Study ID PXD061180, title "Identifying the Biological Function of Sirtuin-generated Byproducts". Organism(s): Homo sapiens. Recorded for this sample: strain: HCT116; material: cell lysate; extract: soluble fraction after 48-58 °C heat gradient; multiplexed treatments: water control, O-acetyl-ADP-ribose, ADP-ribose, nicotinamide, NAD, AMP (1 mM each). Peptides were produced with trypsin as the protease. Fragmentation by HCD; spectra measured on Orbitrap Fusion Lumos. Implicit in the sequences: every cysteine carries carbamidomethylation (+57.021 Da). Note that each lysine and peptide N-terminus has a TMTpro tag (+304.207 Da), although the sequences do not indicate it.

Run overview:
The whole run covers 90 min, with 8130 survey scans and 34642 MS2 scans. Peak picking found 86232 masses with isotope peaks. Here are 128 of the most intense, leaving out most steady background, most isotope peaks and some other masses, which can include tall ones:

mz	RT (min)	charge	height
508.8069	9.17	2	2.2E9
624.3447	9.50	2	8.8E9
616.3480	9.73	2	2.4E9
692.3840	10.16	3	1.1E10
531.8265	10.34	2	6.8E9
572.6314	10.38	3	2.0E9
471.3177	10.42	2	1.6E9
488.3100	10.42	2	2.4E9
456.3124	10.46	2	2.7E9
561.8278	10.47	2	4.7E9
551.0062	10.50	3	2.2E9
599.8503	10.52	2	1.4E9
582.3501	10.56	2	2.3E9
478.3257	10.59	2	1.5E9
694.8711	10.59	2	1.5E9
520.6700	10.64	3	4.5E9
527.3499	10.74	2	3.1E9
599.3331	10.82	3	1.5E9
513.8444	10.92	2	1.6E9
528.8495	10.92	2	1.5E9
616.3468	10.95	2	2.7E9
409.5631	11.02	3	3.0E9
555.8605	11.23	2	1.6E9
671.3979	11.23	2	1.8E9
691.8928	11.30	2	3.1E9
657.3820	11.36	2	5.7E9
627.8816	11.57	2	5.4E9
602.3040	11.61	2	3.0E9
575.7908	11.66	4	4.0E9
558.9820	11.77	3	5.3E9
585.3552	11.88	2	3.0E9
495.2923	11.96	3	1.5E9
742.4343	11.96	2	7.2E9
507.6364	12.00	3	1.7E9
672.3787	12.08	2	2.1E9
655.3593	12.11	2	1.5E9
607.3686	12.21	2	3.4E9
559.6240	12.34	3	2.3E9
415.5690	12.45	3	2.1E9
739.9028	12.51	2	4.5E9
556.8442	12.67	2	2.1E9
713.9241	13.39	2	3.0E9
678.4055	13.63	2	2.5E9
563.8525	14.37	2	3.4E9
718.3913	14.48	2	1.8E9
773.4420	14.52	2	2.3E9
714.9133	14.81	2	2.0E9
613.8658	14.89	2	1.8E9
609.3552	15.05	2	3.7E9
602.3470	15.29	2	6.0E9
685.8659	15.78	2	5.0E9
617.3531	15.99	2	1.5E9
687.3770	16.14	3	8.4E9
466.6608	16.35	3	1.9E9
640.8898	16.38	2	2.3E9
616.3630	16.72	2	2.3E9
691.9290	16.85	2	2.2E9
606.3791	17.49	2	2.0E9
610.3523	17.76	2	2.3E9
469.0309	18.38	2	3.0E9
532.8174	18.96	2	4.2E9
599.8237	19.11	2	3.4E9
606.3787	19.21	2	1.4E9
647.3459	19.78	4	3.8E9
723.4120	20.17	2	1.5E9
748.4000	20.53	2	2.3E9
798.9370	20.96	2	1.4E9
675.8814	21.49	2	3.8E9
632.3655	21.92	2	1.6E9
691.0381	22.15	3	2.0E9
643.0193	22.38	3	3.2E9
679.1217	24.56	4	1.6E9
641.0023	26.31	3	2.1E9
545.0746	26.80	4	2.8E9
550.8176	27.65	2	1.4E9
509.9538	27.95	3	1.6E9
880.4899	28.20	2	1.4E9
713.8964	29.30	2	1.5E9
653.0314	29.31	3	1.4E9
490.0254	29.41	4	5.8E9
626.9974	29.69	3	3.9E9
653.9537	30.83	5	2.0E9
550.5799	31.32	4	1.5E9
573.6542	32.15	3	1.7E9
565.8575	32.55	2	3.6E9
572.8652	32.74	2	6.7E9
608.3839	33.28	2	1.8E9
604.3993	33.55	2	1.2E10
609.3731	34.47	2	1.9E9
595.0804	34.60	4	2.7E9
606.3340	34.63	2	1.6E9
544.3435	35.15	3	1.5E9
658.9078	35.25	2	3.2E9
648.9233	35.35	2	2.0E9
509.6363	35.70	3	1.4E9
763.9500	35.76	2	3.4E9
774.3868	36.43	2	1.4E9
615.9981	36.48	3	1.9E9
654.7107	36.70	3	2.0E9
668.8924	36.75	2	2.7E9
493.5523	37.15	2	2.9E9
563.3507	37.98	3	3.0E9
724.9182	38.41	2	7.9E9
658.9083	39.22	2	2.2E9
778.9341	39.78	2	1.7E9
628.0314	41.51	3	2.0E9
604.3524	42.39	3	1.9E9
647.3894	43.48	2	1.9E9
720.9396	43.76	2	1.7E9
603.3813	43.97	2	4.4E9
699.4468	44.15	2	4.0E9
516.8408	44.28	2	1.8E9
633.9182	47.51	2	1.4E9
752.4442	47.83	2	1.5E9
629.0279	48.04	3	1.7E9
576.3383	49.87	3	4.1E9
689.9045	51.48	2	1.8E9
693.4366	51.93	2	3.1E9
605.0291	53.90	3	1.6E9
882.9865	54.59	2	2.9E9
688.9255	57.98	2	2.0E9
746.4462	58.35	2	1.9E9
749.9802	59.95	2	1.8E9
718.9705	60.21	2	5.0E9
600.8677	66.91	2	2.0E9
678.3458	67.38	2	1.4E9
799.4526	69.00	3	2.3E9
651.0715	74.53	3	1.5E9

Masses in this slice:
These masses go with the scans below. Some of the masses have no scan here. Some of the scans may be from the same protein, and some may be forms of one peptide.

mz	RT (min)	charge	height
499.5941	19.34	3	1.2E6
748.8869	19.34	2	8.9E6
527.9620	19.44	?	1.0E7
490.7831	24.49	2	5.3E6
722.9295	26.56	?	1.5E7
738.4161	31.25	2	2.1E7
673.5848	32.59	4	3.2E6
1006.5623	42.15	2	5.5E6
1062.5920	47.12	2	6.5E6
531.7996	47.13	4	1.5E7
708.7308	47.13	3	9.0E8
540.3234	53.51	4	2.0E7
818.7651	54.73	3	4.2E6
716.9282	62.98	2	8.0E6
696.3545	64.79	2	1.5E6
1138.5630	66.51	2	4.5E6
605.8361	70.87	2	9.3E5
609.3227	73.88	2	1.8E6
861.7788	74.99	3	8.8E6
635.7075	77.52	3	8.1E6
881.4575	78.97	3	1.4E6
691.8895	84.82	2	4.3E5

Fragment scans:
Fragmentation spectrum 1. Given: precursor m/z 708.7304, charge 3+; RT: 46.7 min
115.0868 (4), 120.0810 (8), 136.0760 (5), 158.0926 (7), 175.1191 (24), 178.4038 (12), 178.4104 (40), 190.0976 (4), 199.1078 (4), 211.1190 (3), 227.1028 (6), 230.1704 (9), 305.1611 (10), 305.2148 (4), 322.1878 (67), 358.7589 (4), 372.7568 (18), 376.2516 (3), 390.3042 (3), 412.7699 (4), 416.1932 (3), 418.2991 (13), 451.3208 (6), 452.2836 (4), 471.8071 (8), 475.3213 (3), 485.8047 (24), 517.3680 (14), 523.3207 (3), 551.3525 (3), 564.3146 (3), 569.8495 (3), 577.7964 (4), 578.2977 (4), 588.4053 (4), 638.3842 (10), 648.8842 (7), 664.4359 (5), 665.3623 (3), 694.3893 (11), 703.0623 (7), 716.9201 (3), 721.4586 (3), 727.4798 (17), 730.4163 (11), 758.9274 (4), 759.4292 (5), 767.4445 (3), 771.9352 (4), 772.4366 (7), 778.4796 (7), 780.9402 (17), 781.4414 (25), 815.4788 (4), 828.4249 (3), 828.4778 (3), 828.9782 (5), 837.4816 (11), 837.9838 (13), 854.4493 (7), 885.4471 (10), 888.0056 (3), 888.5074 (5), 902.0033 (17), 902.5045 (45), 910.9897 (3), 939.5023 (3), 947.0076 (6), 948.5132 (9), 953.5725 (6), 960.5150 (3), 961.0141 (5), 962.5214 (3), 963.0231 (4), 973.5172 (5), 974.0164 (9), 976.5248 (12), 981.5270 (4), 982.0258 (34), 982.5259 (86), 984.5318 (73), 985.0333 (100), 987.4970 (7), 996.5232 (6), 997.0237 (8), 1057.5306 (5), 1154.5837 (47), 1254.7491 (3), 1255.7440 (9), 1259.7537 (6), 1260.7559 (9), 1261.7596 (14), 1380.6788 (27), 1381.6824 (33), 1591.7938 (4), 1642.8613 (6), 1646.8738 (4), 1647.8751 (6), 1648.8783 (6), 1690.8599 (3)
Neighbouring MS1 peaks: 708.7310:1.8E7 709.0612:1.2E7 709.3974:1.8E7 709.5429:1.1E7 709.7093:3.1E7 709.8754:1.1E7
Putative IDs:
- LVARPEPATGYTLEFR	99%
Protein: Fascin (FSCN1, Q16658)
Peak annotations: 120.08 imm F; 136.08 imm Y; 158.09 y1-NH3; 175.12 y1; 305.16 y2-NH3; 305.21 whole tag; 322.19 y2; 372.76 b4^2; 390.30 a1; 412.77 b5-NH3^2; 418.30 b1; 485.80 b6^2; 517.37 b2; 564.31 y4; 569.85 b8^2; 577.80 y10^2; 578.30 y10^2 M+1; 588.41 b3; 648.88 b10^2; 665.36 y5; 703.06 precursor-NH3^3; 727.48 b4-NH3; 730.42 b11^2; 771.94 b12-H2O^2; 772.44 b12-H2O^2 M+1; 780.94 b12^2; 781.44 b12^2 M+1; 828.42 y6; 828.48 b13-H2O^2; 828.98 b13-H2O^2 M+1; 837.48 b13^2; 837.98 b13^2 M+1; 885.45 y7; 902.00 b14^2; 953.57 b6-NH3; 1057.53 y9; 1154.58 y10; 1380.68 y12; 1381.68 y12 M+1

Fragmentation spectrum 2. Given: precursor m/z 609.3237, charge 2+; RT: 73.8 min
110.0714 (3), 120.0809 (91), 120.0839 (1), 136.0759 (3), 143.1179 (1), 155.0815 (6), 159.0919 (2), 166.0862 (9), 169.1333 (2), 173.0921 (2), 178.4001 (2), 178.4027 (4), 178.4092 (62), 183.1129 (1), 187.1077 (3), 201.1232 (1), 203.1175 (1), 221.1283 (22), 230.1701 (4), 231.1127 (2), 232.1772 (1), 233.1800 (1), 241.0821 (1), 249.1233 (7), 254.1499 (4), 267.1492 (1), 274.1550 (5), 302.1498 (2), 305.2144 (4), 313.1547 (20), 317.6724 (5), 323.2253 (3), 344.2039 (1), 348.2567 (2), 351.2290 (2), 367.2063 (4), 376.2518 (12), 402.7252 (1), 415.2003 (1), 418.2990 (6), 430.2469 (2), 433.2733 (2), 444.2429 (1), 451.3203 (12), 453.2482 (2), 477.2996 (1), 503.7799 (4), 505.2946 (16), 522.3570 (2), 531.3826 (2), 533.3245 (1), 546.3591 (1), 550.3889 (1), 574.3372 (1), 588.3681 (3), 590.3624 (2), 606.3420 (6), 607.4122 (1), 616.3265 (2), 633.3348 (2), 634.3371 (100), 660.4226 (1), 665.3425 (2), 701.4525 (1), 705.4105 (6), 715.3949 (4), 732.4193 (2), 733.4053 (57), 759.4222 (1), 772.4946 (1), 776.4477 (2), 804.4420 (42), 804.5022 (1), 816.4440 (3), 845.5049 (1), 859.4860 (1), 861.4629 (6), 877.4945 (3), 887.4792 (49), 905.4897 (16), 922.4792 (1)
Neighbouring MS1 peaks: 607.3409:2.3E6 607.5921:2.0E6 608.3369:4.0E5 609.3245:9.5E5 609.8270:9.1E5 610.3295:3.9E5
Putative IDs:
- AEEVATFF	99%
Protein: DNA topoisomerase 1 (TOP1, P11387)
Peak annotations: 120.08 imm F; 155.08 AT-H2O internal; 166.09 y1; 173.09 AT internal; 221.13 TF-CO internal; 231.11 TF-H2O internal; 249.12 TF internal; 305.21 whole tag; 313.15 y2; 348.26 a1; 376.25 b1; 477.30 a2; 505.29 b2; 606.34 a3; 616.33 b3-H2O; 634.34 b3; 705.41 a4; 715.39 b4-H2O; 733.41 b4; 776.45 a5; 804.44 b5; 877.49 a6; 887.48 b6-H2O; 905.49 b6

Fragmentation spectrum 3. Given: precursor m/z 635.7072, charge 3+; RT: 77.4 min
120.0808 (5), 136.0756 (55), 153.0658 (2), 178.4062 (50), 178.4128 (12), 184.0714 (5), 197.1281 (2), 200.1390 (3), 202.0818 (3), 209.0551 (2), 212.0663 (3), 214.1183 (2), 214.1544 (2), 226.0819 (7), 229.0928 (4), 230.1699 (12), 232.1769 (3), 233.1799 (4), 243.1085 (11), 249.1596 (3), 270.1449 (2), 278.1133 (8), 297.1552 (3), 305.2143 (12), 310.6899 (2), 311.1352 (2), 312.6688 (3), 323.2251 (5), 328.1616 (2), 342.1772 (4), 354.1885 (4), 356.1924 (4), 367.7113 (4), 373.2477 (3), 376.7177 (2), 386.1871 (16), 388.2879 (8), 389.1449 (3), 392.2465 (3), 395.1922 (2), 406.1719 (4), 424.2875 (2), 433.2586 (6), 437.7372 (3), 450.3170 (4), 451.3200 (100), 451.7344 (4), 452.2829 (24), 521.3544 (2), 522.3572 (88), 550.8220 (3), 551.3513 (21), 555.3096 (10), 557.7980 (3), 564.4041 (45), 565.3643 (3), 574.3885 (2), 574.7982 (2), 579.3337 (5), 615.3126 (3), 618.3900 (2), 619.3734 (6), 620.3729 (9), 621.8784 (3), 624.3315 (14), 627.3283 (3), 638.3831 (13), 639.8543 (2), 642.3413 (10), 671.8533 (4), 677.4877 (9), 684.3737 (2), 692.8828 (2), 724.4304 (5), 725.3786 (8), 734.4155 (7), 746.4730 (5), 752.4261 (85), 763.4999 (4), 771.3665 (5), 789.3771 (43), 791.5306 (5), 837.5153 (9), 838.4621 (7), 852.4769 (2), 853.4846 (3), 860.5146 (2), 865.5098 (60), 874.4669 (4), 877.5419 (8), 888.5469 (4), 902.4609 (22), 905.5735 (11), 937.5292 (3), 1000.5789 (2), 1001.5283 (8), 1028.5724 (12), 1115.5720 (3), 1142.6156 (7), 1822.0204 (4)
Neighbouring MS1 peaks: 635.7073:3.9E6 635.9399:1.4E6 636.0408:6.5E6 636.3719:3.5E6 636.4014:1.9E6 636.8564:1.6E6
Putative IDs:
- FVSNLYNQLAK	99%
Protein: Rho GTPase-activating protein 35 (ARHGAP35, Q9NRY4)
Peak annotations: 120.08 imm F; 136.08 imm Y; 184.07 SN-H2O internal; 202.08 SN internal; 243.11 NQ internal; 278.11 YN internal; 305.21 whole tag; 356.19 NQL internal; 406.17 YNQ internal; 424.29 a1; 451.32 y1; 452.28 b1; 522.36 y2; 551.35 b2; 620.37 b3-H2O; 638.38 b3; 724.43 a4; 734.42 b4-H2O; 746.47 y4-NH3; 752.43 b4; 763.50 y4; 837.52 a5; 860.51 y5-NH3; 865.51 b5; 877.54 y5; 1000.58 a6; 1028.57 b6; 1142.62 b7

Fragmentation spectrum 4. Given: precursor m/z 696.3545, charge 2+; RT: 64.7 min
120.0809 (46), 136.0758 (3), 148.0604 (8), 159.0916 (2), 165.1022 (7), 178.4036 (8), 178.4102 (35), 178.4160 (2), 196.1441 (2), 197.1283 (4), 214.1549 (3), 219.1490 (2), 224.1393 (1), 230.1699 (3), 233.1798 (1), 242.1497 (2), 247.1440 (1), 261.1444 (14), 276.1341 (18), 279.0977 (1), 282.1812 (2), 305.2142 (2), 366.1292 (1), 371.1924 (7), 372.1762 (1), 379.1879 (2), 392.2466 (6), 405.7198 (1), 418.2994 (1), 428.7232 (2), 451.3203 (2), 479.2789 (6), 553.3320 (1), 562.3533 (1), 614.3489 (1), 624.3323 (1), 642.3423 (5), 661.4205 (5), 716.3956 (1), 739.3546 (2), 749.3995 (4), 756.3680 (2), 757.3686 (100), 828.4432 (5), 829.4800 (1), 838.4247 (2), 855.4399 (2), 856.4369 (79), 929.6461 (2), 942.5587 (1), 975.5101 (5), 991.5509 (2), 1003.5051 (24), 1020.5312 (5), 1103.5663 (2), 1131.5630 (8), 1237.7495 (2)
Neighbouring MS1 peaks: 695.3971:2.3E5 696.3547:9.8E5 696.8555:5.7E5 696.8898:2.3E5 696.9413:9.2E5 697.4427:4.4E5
Putative IDs:
- SSYDVFQLE	99%
Protein: Fascin (FSCN1, Q16658)
Peak annotations: 120.08 imm F; 136.08 imm Y; 148.06 y1; 214.15 QL-CO internal; 219.15 VF-CO internal; 242.15 QL internal; 247.14 VF internal; 261.14 y2; 276.13 FQ internal; 279.10 YD internal; 305.21 whole tag; 366.13 SYD internal; 371.19 y3-H2O; 372.18 y3-NH3; 392.25 b1; 479.28 b2; 614.35 a3; 624.33 b3-H2O; 642.34 b3; 739.35 b4-H2O; 757.37 b4; 828.44 a5; 838.42 b5-H2O; 856.44 b5; 975.51 a6; 1003.51 b6; 1103.57 a7; 1131.56 b7

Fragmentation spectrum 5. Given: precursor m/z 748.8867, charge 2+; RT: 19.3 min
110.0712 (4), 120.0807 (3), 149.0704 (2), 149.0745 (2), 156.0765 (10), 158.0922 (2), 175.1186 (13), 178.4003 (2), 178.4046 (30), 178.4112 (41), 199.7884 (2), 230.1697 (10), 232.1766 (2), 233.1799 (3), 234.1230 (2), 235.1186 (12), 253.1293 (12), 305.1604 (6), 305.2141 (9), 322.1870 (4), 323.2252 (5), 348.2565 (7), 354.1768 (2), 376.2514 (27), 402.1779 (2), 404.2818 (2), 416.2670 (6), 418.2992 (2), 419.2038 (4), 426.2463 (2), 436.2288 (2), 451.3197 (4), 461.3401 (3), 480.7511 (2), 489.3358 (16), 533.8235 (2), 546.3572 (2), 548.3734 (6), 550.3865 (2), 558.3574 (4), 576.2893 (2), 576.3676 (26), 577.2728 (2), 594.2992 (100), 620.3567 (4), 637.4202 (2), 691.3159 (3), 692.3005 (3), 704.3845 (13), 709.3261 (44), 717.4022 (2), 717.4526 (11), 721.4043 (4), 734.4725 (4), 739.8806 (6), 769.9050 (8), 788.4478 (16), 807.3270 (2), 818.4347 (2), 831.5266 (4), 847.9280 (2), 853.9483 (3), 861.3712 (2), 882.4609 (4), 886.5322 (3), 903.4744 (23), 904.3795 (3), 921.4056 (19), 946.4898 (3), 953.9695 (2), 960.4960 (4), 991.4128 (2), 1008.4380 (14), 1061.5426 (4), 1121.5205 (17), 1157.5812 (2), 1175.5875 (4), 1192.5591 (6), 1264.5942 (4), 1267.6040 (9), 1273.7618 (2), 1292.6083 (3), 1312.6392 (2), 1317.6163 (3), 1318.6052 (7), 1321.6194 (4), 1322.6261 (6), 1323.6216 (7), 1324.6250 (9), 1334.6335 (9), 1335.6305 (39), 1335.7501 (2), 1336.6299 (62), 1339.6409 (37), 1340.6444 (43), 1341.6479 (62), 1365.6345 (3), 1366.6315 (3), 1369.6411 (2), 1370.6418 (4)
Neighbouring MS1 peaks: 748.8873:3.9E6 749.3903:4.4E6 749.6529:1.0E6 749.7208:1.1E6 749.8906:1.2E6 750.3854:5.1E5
Putative IDs:
- ALSPDDGTNFR	99%
Protein: UDP-N-acetylglucosamine--peptide N-acetylglucosaminyltransferase 110 kDa subunit (OGT, O15294)
Peak annotations: 120.08 imm F; 158.09 y1-NH3; 175.12 y1; 305.16 y2-NH3; 305.21 whole tag; 322.19 y2; 348.26 a1; 376.25 b1; 419.20 y3-NH3; 436.23 y3; 461.34 a2; 489.34 b2; 548.37 a3; 558.36 b3-H2O; 576.29 y5-H2O; 576.37 b3; 577.27 y5-NH3; 594.30 y5; 691.32 y6-H2O; 692.30 y6-NH3; 709.33 y6; 739.88 precursor-H2O^2; 788.45 b5; 807.33 y7-NH3; 903.47 b6; 904.38 y8-NH3; 921.41 y8; 960.50 b7; 991.41 y9-NH3; 1008.44 y9; 1061.54 b8; 1121.52 y10; 1157.58 b9-H2O; 1175.59 b9

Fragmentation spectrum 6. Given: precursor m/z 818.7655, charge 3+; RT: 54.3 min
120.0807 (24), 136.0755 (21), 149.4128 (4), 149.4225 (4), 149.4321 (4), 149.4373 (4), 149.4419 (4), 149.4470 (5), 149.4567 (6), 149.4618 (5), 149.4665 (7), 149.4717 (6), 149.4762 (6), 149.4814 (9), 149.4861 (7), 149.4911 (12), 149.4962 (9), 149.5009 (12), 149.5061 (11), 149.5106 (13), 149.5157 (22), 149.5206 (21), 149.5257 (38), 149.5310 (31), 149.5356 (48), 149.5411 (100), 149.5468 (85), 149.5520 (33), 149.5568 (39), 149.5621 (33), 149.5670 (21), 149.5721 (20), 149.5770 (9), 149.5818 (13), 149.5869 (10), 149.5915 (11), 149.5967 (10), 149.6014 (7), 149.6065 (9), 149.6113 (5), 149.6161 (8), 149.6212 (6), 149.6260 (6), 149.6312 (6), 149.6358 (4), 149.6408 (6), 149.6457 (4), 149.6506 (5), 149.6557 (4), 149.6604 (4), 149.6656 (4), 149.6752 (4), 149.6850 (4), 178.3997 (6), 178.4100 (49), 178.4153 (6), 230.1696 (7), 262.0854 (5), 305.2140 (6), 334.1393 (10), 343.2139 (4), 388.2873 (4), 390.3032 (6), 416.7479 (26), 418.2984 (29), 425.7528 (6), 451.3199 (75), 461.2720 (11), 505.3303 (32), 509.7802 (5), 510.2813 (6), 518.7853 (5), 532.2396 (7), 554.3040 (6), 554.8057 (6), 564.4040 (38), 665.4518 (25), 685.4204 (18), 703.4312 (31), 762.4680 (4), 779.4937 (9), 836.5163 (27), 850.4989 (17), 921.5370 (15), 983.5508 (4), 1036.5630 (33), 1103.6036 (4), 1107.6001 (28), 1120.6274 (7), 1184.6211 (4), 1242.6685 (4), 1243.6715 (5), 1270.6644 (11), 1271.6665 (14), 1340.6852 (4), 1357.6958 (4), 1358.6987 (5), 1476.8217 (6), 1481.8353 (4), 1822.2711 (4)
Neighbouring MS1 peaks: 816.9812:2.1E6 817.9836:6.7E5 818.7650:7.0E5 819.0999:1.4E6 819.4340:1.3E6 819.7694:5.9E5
Putative IDs:
- ISPTFADAYSNM(ox)GNTLK	99%
Protein: UDP-N-acetylglucosamine--peptide N-acetylglucosaminyltransferase 110 kDa subunit (OGT, O15294)
Peak annotations: 120.08 imm F; 136.08 imm Y; 305.21 whole tag; 334.14 FAD internal; 390.30 a1; 418.30 b1; 451.32 y1; 505.33 b2; 532.24 PTFAD internal; 564.40 y2; 665.45 y3; 685.42 b4-H2O; 703.43 b4; 762.47 y4-NH3; 779.49 y4; 836.52 y5; 850.50 b5; 921.54 b6; 983.55 y6; 1036.56 b7; 1107.60 b8; 1120.63 y8-CH4SO; 1184.62 y8; 1242.67 a9; 1243.67 a9 M+1; 1270.66 b9; 1271.67 b9 M+1; 1357.70 b10; 1358.70 b10 M+1

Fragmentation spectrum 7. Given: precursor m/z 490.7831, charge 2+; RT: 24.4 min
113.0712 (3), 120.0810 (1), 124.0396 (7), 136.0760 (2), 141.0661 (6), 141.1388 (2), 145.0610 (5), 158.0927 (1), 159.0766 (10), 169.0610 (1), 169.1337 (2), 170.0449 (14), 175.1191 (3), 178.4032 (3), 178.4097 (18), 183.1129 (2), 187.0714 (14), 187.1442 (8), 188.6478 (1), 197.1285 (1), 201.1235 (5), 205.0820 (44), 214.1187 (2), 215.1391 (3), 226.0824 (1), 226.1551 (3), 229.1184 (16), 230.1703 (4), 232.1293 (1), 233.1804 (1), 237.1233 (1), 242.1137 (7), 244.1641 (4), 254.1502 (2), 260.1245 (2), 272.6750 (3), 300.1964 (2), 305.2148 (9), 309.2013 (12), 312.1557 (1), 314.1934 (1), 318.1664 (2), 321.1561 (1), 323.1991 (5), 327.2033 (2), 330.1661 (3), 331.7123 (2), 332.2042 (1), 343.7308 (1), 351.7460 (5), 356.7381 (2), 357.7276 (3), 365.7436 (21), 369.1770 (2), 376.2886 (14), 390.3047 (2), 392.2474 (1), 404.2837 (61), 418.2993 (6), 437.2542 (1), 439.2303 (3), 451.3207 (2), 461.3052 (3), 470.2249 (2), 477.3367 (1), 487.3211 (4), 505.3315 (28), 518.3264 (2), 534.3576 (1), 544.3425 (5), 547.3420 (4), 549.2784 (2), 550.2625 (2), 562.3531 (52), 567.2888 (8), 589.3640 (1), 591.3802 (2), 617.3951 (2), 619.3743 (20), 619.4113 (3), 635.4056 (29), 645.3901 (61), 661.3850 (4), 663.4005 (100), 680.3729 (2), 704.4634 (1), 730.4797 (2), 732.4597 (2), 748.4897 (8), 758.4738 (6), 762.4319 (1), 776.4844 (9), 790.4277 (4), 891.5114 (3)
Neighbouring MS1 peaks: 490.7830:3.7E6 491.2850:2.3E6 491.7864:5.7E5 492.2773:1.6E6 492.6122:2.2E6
Putative IDs:
- VTGTLDA	98%
Protein: Fascin (FSCN1, Q16658)
Peak annotations: 141.07 TG-H2O internal; 159.08 TG internal; 187.07 y2-H2O; 187.14 TL-CO internal; 197.13 TL-H2O internal; 201.12 LD-CO internal; 205.08 y2; 215.14 TL internal; 229.12 LD internal; 242.11 TGT-H2O internal; 260.12 TGT internal; 305.21 whole tag; 312.16 TLD-H2O internal; 318.17 y3; 330.17 TLD internal; 376.29 a1; 404.28 b1; 477.34 a2; 487.32 b2-H2O; 505.33 b2; 534.36 a3; 544.34 b3-H2O; 562.35 b3; 635.41 a4; 645.39 b4-H2O; 663.40 b4; 748.49 a5; 758.47 b5-H2O; 776.48 b5; 891.51 b6

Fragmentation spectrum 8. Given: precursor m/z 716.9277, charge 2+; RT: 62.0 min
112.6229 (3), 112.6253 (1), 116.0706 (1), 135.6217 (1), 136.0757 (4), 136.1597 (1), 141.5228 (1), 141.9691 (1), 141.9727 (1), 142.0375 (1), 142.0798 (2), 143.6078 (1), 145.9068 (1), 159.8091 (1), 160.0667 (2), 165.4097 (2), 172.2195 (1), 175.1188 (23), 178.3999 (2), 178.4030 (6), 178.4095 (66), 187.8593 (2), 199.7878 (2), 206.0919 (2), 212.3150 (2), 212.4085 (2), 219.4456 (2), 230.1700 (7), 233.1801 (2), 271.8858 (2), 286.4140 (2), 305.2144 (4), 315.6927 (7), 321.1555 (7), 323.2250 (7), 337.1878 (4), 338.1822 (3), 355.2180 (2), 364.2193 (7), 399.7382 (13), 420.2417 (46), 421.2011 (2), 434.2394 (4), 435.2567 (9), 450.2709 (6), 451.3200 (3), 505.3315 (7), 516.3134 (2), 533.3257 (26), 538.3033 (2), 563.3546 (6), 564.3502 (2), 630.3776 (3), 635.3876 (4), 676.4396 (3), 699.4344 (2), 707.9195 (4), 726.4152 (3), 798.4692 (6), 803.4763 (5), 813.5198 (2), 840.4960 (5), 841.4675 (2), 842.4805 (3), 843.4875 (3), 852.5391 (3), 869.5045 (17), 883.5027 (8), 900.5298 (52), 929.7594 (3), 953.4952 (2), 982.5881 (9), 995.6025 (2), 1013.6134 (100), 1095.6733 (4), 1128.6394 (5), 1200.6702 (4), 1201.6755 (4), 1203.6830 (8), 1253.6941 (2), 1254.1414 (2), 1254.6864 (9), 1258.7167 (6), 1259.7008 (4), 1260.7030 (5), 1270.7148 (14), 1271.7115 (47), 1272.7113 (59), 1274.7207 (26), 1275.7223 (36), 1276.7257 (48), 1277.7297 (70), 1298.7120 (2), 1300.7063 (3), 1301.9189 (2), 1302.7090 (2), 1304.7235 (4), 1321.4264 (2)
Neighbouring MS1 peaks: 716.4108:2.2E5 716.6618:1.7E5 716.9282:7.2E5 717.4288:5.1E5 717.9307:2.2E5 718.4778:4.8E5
Putative IDs:
- DLPPAALLYR	99%
Protein: Constitutive coactivator of PPAR-gamma-like protein 1 (FAM120A, Q9NZB2)
Peak annotations: 136.08 imm Y; 175.12 y1; 305.21 whole tag; 321.16 y2-NH3; 337.19 PPAA internal; 338.18 y2; 420.24 b1; 434.24 y3-NH3; 450.27 PPAAL internal; 505.33 a2; 533.33 b2; 563.35 PPAALL internal; 564.35 y4; 630.38 b3; 635.39 y5; 707.92 precursor-H2O^2; 798.47 b5; 803.48 y7; 869.50 b6; 883.50 y8-NH3; 900.53 y8; 982.59 b7; 1013.61 y9; 1095.67 b8

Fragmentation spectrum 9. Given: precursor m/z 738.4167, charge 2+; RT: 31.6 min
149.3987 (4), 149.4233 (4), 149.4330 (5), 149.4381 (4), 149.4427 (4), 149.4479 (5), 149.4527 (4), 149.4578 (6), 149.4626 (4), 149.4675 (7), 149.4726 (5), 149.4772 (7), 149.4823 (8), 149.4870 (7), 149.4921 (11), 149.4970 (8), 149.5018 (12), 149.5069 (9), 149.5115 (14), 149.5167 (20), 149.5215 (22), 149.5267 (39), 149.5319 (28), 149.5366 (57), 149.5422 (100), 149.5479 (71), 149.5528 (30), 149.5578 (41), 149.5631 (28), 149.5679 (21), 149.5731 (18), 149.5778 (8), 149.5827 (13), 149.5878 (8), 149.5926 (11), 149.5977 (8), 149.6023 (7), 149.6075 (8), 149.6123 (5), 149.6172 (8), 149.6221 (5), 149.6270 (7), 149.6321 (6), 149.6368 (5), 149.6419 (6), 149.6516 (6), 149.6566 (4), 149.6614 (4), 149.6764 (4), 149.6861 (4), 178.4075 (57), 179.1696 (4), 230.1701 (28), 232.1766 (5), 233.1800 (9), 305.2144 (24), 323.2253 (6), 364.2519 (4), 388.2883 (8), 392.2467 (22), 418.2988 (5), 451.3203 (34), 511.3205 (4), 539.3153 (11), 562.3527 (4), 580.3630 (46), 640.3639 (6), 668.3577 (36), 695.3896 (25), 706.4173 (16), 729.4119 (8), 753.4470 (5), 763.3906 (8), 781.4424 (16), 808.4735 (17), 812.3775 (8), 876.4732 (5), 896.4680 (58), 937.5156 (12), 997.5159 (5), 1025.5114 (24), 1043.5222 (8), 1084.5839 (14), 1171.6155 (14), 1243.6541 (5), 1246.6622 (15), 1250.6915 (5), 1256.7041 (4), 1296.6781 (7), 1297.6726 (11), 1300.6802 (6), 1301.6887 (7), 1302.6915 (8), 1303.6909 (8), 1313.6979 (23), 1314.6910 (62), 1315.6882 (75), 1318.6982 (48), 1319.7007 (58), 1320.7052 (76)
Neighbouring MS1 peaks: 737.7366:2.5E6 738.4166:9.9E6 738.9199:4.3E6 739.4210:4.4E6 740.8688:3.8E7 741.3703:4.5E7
Putative IDs:
- SFELDEK	99%
Protein: Atlastin-3 (ATL3, Q6DD88)
Peak annotations: 305.21 whole tag; 364.25 a1; 392.25 b1; 451.32 y1; 511.32 a2; 539.32 b2; 562.35 y2-H2O; 580.36 y2; 640.36 a3; 668.36 b3; 695.39 y3; 729.41 precursor-H2O^2; 753.45 a4; 781.44 b4; 808.47 y4; 896.47 b5; 937.52 y5; 997.52 a6; 1025.51 b6; 1084.58 y6

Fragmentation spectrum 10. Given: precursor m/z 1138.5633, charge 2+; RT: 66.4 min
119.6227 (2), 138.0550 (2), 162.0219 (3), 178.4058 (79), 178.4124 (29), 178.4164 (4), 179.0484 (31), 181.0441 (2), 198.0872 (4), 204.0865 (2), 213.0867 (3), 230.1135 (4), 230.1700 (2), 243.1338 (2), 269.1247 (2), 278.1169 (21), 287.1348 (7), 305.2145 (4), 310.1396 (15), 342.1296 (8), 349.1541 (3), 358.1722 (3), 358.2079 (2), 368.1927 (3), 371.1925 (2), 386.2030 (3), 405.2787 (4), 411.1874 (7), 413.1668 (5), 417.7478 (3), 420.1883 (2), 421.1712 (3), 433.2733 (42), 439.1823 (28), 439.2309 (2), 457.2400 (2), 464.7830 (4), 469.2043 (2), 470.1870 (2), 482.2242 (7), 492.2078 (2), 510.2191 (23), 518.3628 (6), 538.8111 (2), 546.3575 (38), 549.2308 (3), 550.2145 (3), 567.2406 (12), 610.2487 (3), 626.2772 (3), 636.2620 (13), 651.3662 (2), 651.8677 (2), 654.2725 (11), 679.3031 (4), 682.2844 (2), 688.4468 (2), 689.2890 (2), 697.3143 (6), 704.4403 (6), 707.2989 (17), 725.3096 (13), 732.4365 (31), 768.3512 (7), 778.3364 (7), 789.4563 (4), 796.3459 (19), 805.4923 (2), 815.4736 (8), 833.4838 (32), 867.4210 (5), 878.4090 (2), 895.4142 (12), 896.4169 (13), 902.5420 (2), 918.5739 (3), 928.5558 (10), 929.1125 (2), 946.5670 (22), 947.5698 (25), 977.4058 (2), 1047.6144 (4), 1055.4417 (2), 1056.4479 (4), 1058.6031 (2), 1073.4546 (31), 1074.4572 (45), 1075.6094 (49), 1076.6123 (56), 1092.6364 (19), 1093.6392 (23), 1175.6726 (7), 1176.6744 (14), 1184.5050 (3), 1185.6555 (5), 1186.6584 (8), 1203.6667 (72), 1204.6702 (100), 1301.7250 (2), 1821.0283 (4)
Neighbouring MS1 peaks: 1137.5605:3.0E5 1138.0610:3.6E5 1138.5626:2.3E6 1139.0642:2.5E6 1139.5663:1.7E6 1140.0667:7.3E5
Putative IDs:
- QIWTLEQPPDEAGSAAVC	99%
Protein: Fascin (FSCN1, Q16658)
Peak annotations: 179.05 y1; 230.11 SAA internal; 278.12 y2; 287.13 AGSA internal; 305.21 whole tag; 310.14 PPD internal; 342.13 PDE internal; 349.15 y3; 371.19 LEQ internal; 405.28 a1; 413.17 PDEA internal; 420.19 y4; 433.27 b1; 439.18 PPDE internal; 470.19 PDEAG internal; 510.22 PPDEA internal; 518.36 a2; 546.36 b2; 567.24 PPDEAG internal; 704.44 a3; 732.44 b3; 805.49 a4; 815.47 b4-H2O; 833.48 b4; 918.57 a5; 928.56 b5-H2O; 946.57 b5; 947.57 b5 M+1; 1047.61 a6; 1055.44 y11-H2O; 1073.45 y11; 1075.61 b6; 1076.61 b6 M+1; 1175.67 a7; 1185.66 b7-H2O; 1203.67 b7; 1204.67 b7 M+1

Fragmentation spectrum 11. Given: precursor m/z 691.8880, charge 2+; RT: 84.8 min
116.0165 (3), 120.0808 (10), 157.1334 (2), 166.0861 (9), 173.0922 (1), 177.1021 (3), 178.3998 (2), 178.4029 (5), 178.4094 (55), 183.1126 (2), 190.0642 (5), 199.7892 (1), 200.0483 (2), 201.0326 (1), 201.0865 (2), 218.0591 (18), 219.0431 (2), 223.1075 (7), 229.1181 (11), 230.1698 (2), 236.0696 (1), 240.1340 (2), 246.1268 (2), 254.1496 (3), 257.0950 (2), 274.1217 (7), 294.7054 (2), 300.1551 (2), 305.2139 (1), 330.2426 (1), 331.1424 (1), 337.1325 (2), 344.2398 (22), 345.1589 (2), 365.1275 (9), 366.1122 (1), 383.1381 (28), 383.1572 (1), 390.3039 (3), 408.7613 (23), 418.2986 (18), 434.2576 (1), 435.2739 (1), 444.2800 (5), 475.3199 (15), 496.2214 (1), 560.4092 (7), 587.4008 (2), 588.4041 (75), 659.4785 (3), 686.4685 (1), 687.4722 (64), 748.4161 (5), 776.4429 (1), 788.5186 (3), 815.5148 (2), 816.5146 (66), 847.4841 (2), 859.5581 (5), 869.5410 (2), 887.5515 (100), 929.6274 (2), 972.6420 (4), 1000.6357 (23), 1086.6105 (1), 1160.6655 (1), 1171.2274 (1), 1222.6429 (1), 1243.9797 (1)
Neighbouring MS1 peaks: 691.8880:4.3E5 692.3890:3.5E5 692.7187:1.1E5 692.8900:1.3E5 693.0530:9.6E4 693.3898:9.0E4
Putative IDs:
- IGLVEALCGF	99%
Protein: DnaJ homolog subfamily A member 2 (DNAJA2, O60884)
Peak annotations: 120.08 imm F; 166.09 y1; 173.09 EA-CO internal; 190.06 CG-CO internal; 201.09 EA internal; 218.06 CG internal; 223.11 y2; 229.12 VE internal; 246.13 LC-CO internal; 274.12 LC internal; 300.16 VEA internal; 305.21 whole tag; 331.14 LCG internal; 345.16 ALC internal; 365.13 y3-H2O; 383.14 y3; 390.30 a1; 418.30 b1; 475.32 b2; 496.22 y4; 560.41 a3; 588.40 b3; 659.48 a4; 687.47 b4; 788.52 a5; 816.51 b5; 859.56 a6; 869.54 b6-H2O; 887.55 b6; 972.64 a7; 1000.64 b7; 1160.67 b8

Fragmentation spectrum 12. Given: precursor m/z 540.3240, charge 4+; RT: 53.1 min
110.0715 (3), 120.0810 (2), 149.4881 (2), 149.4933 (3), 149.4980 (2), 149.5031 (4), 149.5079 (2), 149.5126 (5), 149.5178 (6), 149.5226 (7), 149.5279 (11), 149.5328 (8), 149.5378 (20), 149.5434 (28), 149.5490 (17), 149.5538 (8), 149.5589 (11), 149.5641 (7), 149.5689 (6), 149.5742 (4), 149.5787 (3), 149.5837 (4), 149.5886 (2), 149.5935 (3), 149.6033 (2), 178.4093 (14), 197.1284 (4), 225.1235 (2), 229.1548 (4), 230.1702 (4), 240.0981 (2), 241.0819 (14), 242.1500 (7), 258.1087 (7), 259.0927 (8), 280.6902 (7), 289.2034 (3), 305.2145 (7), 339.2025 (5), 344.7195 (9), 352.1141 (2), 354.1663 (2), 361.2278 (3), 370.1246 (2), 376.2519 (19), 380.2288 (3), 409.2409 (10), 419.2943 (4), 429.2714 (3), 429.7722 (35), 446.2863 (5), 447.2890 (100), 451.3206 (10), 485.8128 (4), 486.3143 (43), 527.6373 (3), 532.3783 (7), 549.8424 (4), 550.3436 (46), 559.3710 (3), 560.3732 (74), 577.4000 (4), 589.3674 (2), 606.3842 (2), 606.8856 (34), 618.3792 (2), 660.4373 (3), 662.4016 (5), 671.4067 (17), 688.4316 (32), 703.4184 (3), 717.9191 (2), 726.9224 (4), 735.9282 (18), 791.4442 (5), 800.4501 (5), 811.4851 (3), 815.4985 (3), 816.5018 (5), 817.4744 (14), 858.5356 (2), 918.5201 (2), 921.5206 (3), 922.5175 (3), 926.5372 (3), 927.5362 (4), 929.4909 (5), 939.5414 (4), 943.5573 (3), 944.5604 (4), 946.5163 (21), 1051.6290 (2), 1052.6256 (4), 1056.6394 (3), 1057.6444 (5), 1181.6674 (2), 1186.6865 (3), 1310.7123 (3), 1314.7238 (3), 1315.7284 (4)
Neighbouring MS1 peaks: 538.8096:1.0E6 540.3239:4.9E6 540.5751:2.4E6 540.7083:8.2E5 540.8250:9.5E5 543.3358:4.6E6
Putative IDs: no peptide assigned

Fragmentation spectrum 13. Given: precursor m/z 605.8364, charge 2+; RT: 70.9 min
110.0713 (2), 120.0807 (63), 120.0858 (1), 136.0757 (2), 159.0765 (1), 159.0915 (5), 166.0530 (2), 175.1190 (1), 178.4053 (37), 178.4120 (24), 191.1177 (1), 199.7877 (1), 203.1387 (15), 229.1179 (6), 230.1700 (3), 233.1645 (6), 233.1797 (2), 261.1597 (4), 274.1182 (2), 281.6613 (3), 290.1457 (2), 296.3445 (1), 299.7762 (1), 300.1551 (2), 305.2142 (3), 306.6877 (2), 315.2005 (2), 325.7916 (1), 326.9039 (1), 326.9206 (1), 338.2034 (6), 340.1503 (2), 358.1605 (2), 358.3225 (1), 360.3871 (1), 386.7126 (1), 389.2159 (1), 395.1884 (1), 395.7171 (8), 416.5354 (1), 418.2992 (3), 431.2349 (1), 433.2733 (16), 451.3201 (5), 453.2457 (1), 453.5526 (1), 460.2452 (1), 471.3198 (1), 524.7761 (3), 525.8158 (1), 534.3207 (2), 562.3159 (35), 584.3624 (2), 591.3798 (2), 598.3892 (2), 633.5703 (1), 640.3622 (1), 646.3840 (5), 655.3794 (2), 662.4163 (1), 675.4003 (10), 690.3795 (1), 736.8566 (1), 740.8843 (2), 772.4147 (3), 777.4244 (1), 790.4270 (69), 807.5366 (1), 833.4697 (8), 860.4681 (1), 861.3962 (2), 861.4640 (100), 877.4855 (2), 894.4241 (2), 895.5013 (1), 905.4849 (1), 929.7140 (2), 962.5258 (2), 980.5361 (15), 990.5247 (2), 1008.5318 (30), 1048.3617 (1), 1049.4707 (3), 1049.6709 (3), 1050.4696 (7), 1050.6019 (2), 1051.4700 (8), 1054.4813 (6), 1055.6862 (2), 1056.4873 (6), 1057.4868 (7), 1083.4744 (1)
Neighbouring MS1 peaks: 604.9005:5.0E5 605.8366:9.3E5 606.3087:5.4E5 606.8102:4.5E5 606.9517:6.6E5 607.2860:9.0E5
Putative IDs:
- QELDAFLA	99%
Protein: Constitutive coactivator of PPAR-gamma-like protein 1 (FAM120A, Q9NZB2)
Peak annotations: 120.08 imm F; 203.14 y2; 229.12 LD internal; 233.16 FL-CO internal; 261.16 FL internal; 300.16 LDA internal; 305.21 whole tag; 340.15 ELD-H2O internal; 358.16 ELD internal; 433.27 b1; 534.32 a2; 562.32 b2; 675.40 b3; 772.41 b4-H2O; 790.43 b4; 833.47 a5; 861.46 b5; 980.54 a6; 990.52 b6-H2O; 1008.53 b6

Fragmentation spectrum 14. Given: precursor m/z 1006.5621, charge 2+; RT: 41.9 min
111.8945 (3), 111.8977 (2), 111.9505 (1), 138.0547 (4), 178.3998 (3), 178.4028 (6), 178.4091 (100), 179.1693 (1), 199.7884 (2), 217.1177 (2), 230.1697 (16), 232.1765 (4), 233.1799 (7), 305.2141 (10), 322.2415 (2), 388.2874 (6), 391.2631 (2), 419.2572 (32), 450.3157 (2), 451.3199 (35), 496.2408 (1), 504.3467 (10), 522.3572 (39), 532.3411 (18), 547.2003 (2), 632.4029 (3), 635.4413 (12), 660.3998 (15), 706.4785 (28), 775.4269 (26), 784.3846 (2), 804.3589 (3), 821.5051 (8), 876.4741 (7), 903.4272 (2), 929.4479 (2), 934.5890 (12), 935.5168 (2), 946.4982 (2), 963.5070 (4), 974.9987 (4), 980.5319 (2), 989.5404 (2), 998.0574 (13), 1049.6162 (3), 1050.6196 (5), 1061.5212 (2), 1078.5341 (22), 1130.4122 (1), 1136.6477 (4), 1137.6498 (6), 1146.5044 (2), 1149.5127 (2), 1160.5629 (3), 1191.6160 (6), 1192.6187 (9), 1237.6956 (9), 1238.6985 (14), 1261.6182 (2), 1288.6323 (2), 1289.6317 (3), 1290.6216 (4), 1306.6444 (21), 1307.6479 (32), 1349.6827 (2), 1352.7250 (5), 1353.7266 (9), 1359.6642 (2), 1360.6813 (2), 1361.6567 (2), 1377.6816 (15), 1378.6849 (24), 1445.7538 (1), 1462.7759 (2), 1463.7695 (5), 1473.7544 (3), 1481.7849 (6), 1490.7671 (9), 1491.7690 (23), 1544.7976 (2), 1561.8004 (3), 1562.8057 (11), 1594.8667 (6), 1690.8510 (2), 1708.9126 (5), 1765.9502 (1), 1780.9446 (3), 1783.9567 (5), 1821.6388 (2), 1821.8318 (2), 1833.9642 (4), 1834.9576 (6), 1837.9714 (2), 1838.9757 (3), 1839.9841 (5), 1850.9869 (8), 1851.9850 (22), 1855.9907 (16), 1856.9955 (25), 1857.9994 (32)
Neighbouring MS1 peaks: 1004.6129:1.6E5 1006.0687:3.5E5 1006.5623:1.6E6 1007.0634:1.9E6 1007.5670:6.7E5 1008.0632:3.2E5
Putative IDs:
- NIQDTSDLDAIAK	99%
Protein: Constitutive coactivator of PPAR-gamma-like protein 1 (FAM120A, Q9NZB2)
Peak annotations: 305.21 whole tag; 391.26 a1; 419.26 b1; 451.32 y1; 504.35 a2; 522.36 y2; 532.34 b2; 632.40 a3; 635.44 y3; 660.40 b3; 706.48 y4; 775.43 b4; 821.51 y5; 876.47 b5; 934.59 y6; 935.52 a6; 963.51 b6; 998.06 precursor-NH3^2; 1049.62 y7; 1078.53 b7; 1136.65 y8; 1137.65 y8 M+1; 1191.62 b8; 1237.70 y9; 1288.63 b9-H2O; 1306.64 b9; 1307.65 b9 M+1; 1349.68 a10; 1352.73 y10; 1359.66 b10-H2O; 1377.68 b10; 1378.68 b10 M+1; 1462.78 y11-H2O; 1490.77 b11; 1561.80 b12

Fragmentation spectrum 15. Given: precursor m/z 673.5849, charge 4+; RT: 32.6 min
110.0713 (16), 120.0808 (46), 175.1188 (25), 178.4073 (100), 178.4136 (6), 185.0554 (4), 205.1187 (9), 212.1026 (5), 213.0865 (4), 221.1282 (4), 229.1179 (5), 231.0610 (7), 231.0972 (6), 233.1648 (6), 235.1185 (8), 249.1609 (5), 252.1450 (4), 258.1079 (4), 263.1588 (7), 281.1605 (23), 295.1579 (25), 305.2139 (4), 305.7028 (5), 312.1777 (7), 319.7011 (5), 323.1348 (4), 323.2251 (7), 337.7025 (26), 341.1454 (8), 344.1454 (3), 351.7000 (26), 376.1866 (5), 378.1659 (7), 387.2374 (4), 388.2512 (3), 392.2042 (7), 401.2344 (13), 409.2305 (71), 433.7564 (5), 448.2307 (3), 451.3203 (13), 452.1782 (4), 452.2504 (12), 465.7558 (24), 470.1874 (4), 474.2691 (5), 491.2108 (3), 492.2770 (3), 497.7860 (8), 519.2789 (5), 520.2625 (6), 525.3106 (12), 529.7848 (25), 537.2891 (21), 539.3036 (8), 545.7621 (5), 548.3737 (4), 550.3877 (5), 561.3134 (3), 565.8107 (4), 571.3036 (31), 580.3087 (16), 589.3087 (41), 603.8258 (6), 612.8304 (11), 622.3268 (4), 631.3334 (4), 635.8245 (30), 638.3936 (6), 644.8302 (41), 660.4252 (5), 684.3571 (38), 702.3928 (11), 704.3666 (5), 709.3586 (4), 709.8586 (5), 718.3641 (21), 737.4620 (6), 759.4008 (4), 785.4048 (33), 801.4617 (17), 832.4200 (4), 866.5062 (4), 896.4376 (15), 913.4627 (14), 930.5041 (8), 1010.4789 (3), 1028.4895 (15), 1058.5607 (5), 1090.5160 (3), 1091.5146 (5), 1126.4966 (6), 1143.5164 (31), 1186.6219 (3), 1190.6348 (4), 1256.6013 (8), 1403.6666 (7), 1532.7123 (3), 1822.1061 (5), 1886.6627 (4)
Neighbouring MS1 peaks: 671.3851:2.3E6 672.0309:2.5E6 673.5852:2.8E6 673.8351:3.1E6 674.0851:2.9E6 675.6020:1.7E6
Putative IDs:
- M(ox)HIVEQTEFIDDQTFQPHR	99%
Protein: Rho GTPase-activating protein 35 (ARHGAP35, Q9NRY4)
Peak annotations: 110.07 imm H; 120.08 imm F; 175.12 y1; 205.12 y3^2; 213.09 TE-H2O internal; 229.12 VE internal; 231.06 DD internal; 231.10 TE internal; 235.12 PH internal; 258.11 EQ internal; 295.16 b2^2; 305.21 whole tag; 312.18 y2; 344.15 IDD internal; 351.70 b3^2; 376.19 FID internal; 378.17 TEF internal; 392.20 y3-NH3; 401.23 b4^2; 409.23 y3; 448.23 y7-H2O^2; 452.25 b1; 465.76 b5^2; 491.21 FIDD internal; 519.28 y4-H2O; 520.26 y4-NH3; 525.31 b2-CH4SO; 529.78 b6^2; 537.29 y4; 561.31 a2; 571.30 b2-H2O; 580.31 b7^2; 589.31 b2; 635.82 b8-H2O^2; 638.39 b3-CH4SO; 644.83 b8^2; 684.36 y5; 702.39 b3; 709.36 b9-H2O^2; 709.86 b9-H2O^2 M+1; 718.36 b9^2; 737.46 b4-CH4SO; 785.40 y6; 801.46 b4; 832.42 b11^2; 866.51 b5-CH4SO; 896.44 y7-NH3; 913.46 y7; 930.50 b5; 1010.48 y8-H2O; 1028.49 y8; 1058.56 b6; 1126.50 y9-NH3; 1143.52 y9; 1256.60 y10; 1403.67 y11; 1532.71 y12

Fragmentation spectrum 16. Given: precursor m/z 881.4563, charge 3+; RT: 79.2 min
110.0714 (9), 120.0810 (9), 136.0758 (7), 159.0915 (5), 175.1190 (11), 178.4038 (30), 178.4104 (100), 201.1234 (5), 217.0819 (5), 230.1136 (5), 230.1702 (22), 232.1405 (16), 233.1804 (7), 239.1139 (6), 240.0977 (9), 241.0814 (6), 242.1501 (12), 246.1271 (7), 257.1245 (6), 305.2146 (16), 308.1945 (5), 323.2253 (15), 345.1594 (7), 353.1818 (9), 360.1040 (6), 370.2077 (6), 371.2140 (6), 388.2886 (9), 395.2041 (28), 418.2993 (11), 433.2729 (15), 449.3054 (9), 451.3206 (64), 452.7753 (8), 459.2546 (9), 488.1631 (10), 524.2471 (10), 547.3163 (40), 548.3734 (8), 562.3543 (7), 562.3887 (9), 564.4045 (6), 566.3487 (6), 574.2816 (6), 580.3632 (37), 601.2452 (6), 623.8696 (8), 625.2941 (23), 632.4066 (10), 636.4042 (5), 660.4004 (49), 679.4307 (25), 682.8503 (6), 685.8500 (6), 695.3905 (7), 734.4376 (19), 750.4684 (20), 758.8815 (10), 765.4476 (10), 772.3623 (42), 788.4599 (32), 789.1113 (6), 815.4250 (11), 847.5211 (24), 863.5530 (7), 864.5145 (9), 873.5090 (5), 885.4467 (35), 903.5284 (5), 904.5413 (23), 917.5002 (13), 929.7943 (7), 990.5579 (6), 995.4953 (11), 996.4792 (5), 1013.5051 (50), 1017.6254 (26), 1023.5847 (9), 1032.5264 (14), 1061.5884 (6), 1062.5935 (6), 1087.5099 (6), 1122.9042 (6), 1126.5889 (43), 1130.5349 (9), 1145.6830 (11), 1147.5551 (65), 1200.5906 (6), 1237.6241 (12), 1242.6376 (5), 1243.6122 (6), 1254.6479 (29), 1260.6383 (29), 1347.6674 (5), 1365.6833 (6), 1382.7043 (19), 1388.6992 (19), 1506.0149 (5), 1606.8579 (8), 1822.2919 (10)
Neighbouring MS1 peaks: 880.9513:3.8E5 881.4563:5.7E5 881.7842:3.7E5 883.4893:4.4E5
Putative IDs:
- QNIQEDDLQQLQLFTEYGR	90%
Protein: Atlastin-3 (ATL3, Q6DD88)
Peak annotations: 120.08 imm F; 136.08 imm Y; 175.12 y1; 232.14 y2; 242.15 IQ internal; 257.12 QQ internal; 305.21 whole tag; 360.10 EDD internal; 370.21 LQQ internal; 395.20 y3; 433.27 b1; 488.16 QEDD internal; 524.25 y4; 547.32 b2; 625.29 y5; 632.41 a3; 660.40 b3; 682.85 y11-H2O^2; 772.36 y6; 788.46 b4; 885.45 y7; 917.50 b5; 995.50 y8-H2O; 996.48 y8-NH3; 1013.51 y8; 1032.53 b6; 1126.59 y9; 1130.53 b7-NH3; 1147.56 b7; 1237.62 y10-NH3; 1242.64 b8-H2O; 1243.61 b8-NH3; 1254.65 y10; 1260.64 b8; 1365.68 y11-NH3; 1382.70 y11; 1388.70 b9

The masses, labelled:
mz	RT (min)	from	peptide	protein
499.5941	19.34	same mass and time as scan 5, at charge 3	ALSPDDGTNFR	OGT
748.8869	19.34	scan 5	ALSPDDGTNFR	OGT
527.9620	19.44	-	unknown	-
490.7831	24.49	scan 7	VTGTLDA	FSCN1
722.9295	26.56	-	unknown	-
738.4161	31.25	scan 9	SFELDEK	ATL3
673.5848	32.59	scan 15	M(ox)HIVEQTEFIDDQTFQPHR	ARHGAP35
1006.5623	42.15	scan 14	NIQDTSDLDAIAK	FAM120A
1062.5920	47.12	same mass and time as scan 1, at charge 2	LVARPEPATGYTLEFR	FSCN1
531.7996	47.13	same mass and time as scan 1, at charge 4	LVARPEPATGYTLEFR	FSCN1
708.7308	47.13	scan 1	LVARPEPATGYTLEFR	FSCN1
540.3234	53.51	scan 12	unknown	-
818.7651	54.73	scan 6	ISPTFADAYSNM(ox)GNTLK	OGT
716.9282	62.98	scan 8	DLPPAALLYR	FAM120A
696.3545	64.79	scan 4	SSYDVFQLE	FSCN1
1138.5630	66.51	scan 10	QIWTLEQPPDEAGSAAVC	FSCN1
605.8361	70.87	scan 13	QELDAFLA	FAM120A
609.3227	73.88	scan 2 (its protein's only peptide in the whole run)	AEEVATFF	TOP1 (rests on one peptide)
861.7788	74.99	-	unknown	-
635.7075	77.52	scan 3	FVSNLYNQLAK	ARHGAP35
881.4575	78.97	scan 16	QNIQEDDLQQLQLFTEYGR	ATL3
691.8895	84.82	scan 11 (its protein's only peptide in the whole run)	IGLVEALCGF	DNAJA2 (rests on one peptide)

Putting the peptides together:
- Scans 1, 4, 7 and 10: 4 peptides of Fascin (FSCN1, Q16658). These scans cover residues 44-61, 202-217, 400-406 and 409-417 of its 493 residues.
- Scans 3 and 15: 2 peptides of Rho GTPase-activating protein 35 (ARHGAP35, Q9NRY4). These scans cover residues 91-109 and 180-190 of its 1499 residues.
- Scans 5 and 6: 2 peptides of UDP-N-acetylglucosamine--peptide N-acetylglucosaminyltransferase 110 kDa subunit (OGT, O15294). These scans cover residues 390-406 and 592-602 of its 1046 residues.
- Scans 8, 13 and 14: 3 peptides of Constitutive coactivator of PPAR-gamma-like protein 1 (FAM120A, Q9NZB2). These scans cover residues 292-304, 594-603 and 734-741 of its 1118 residues.
- Scans 9 and 16: 2 peptides of Atlastin-3 (ATL3, Q6DD88). These scans cover residues 38-44 and 176-194 of its 541 residues.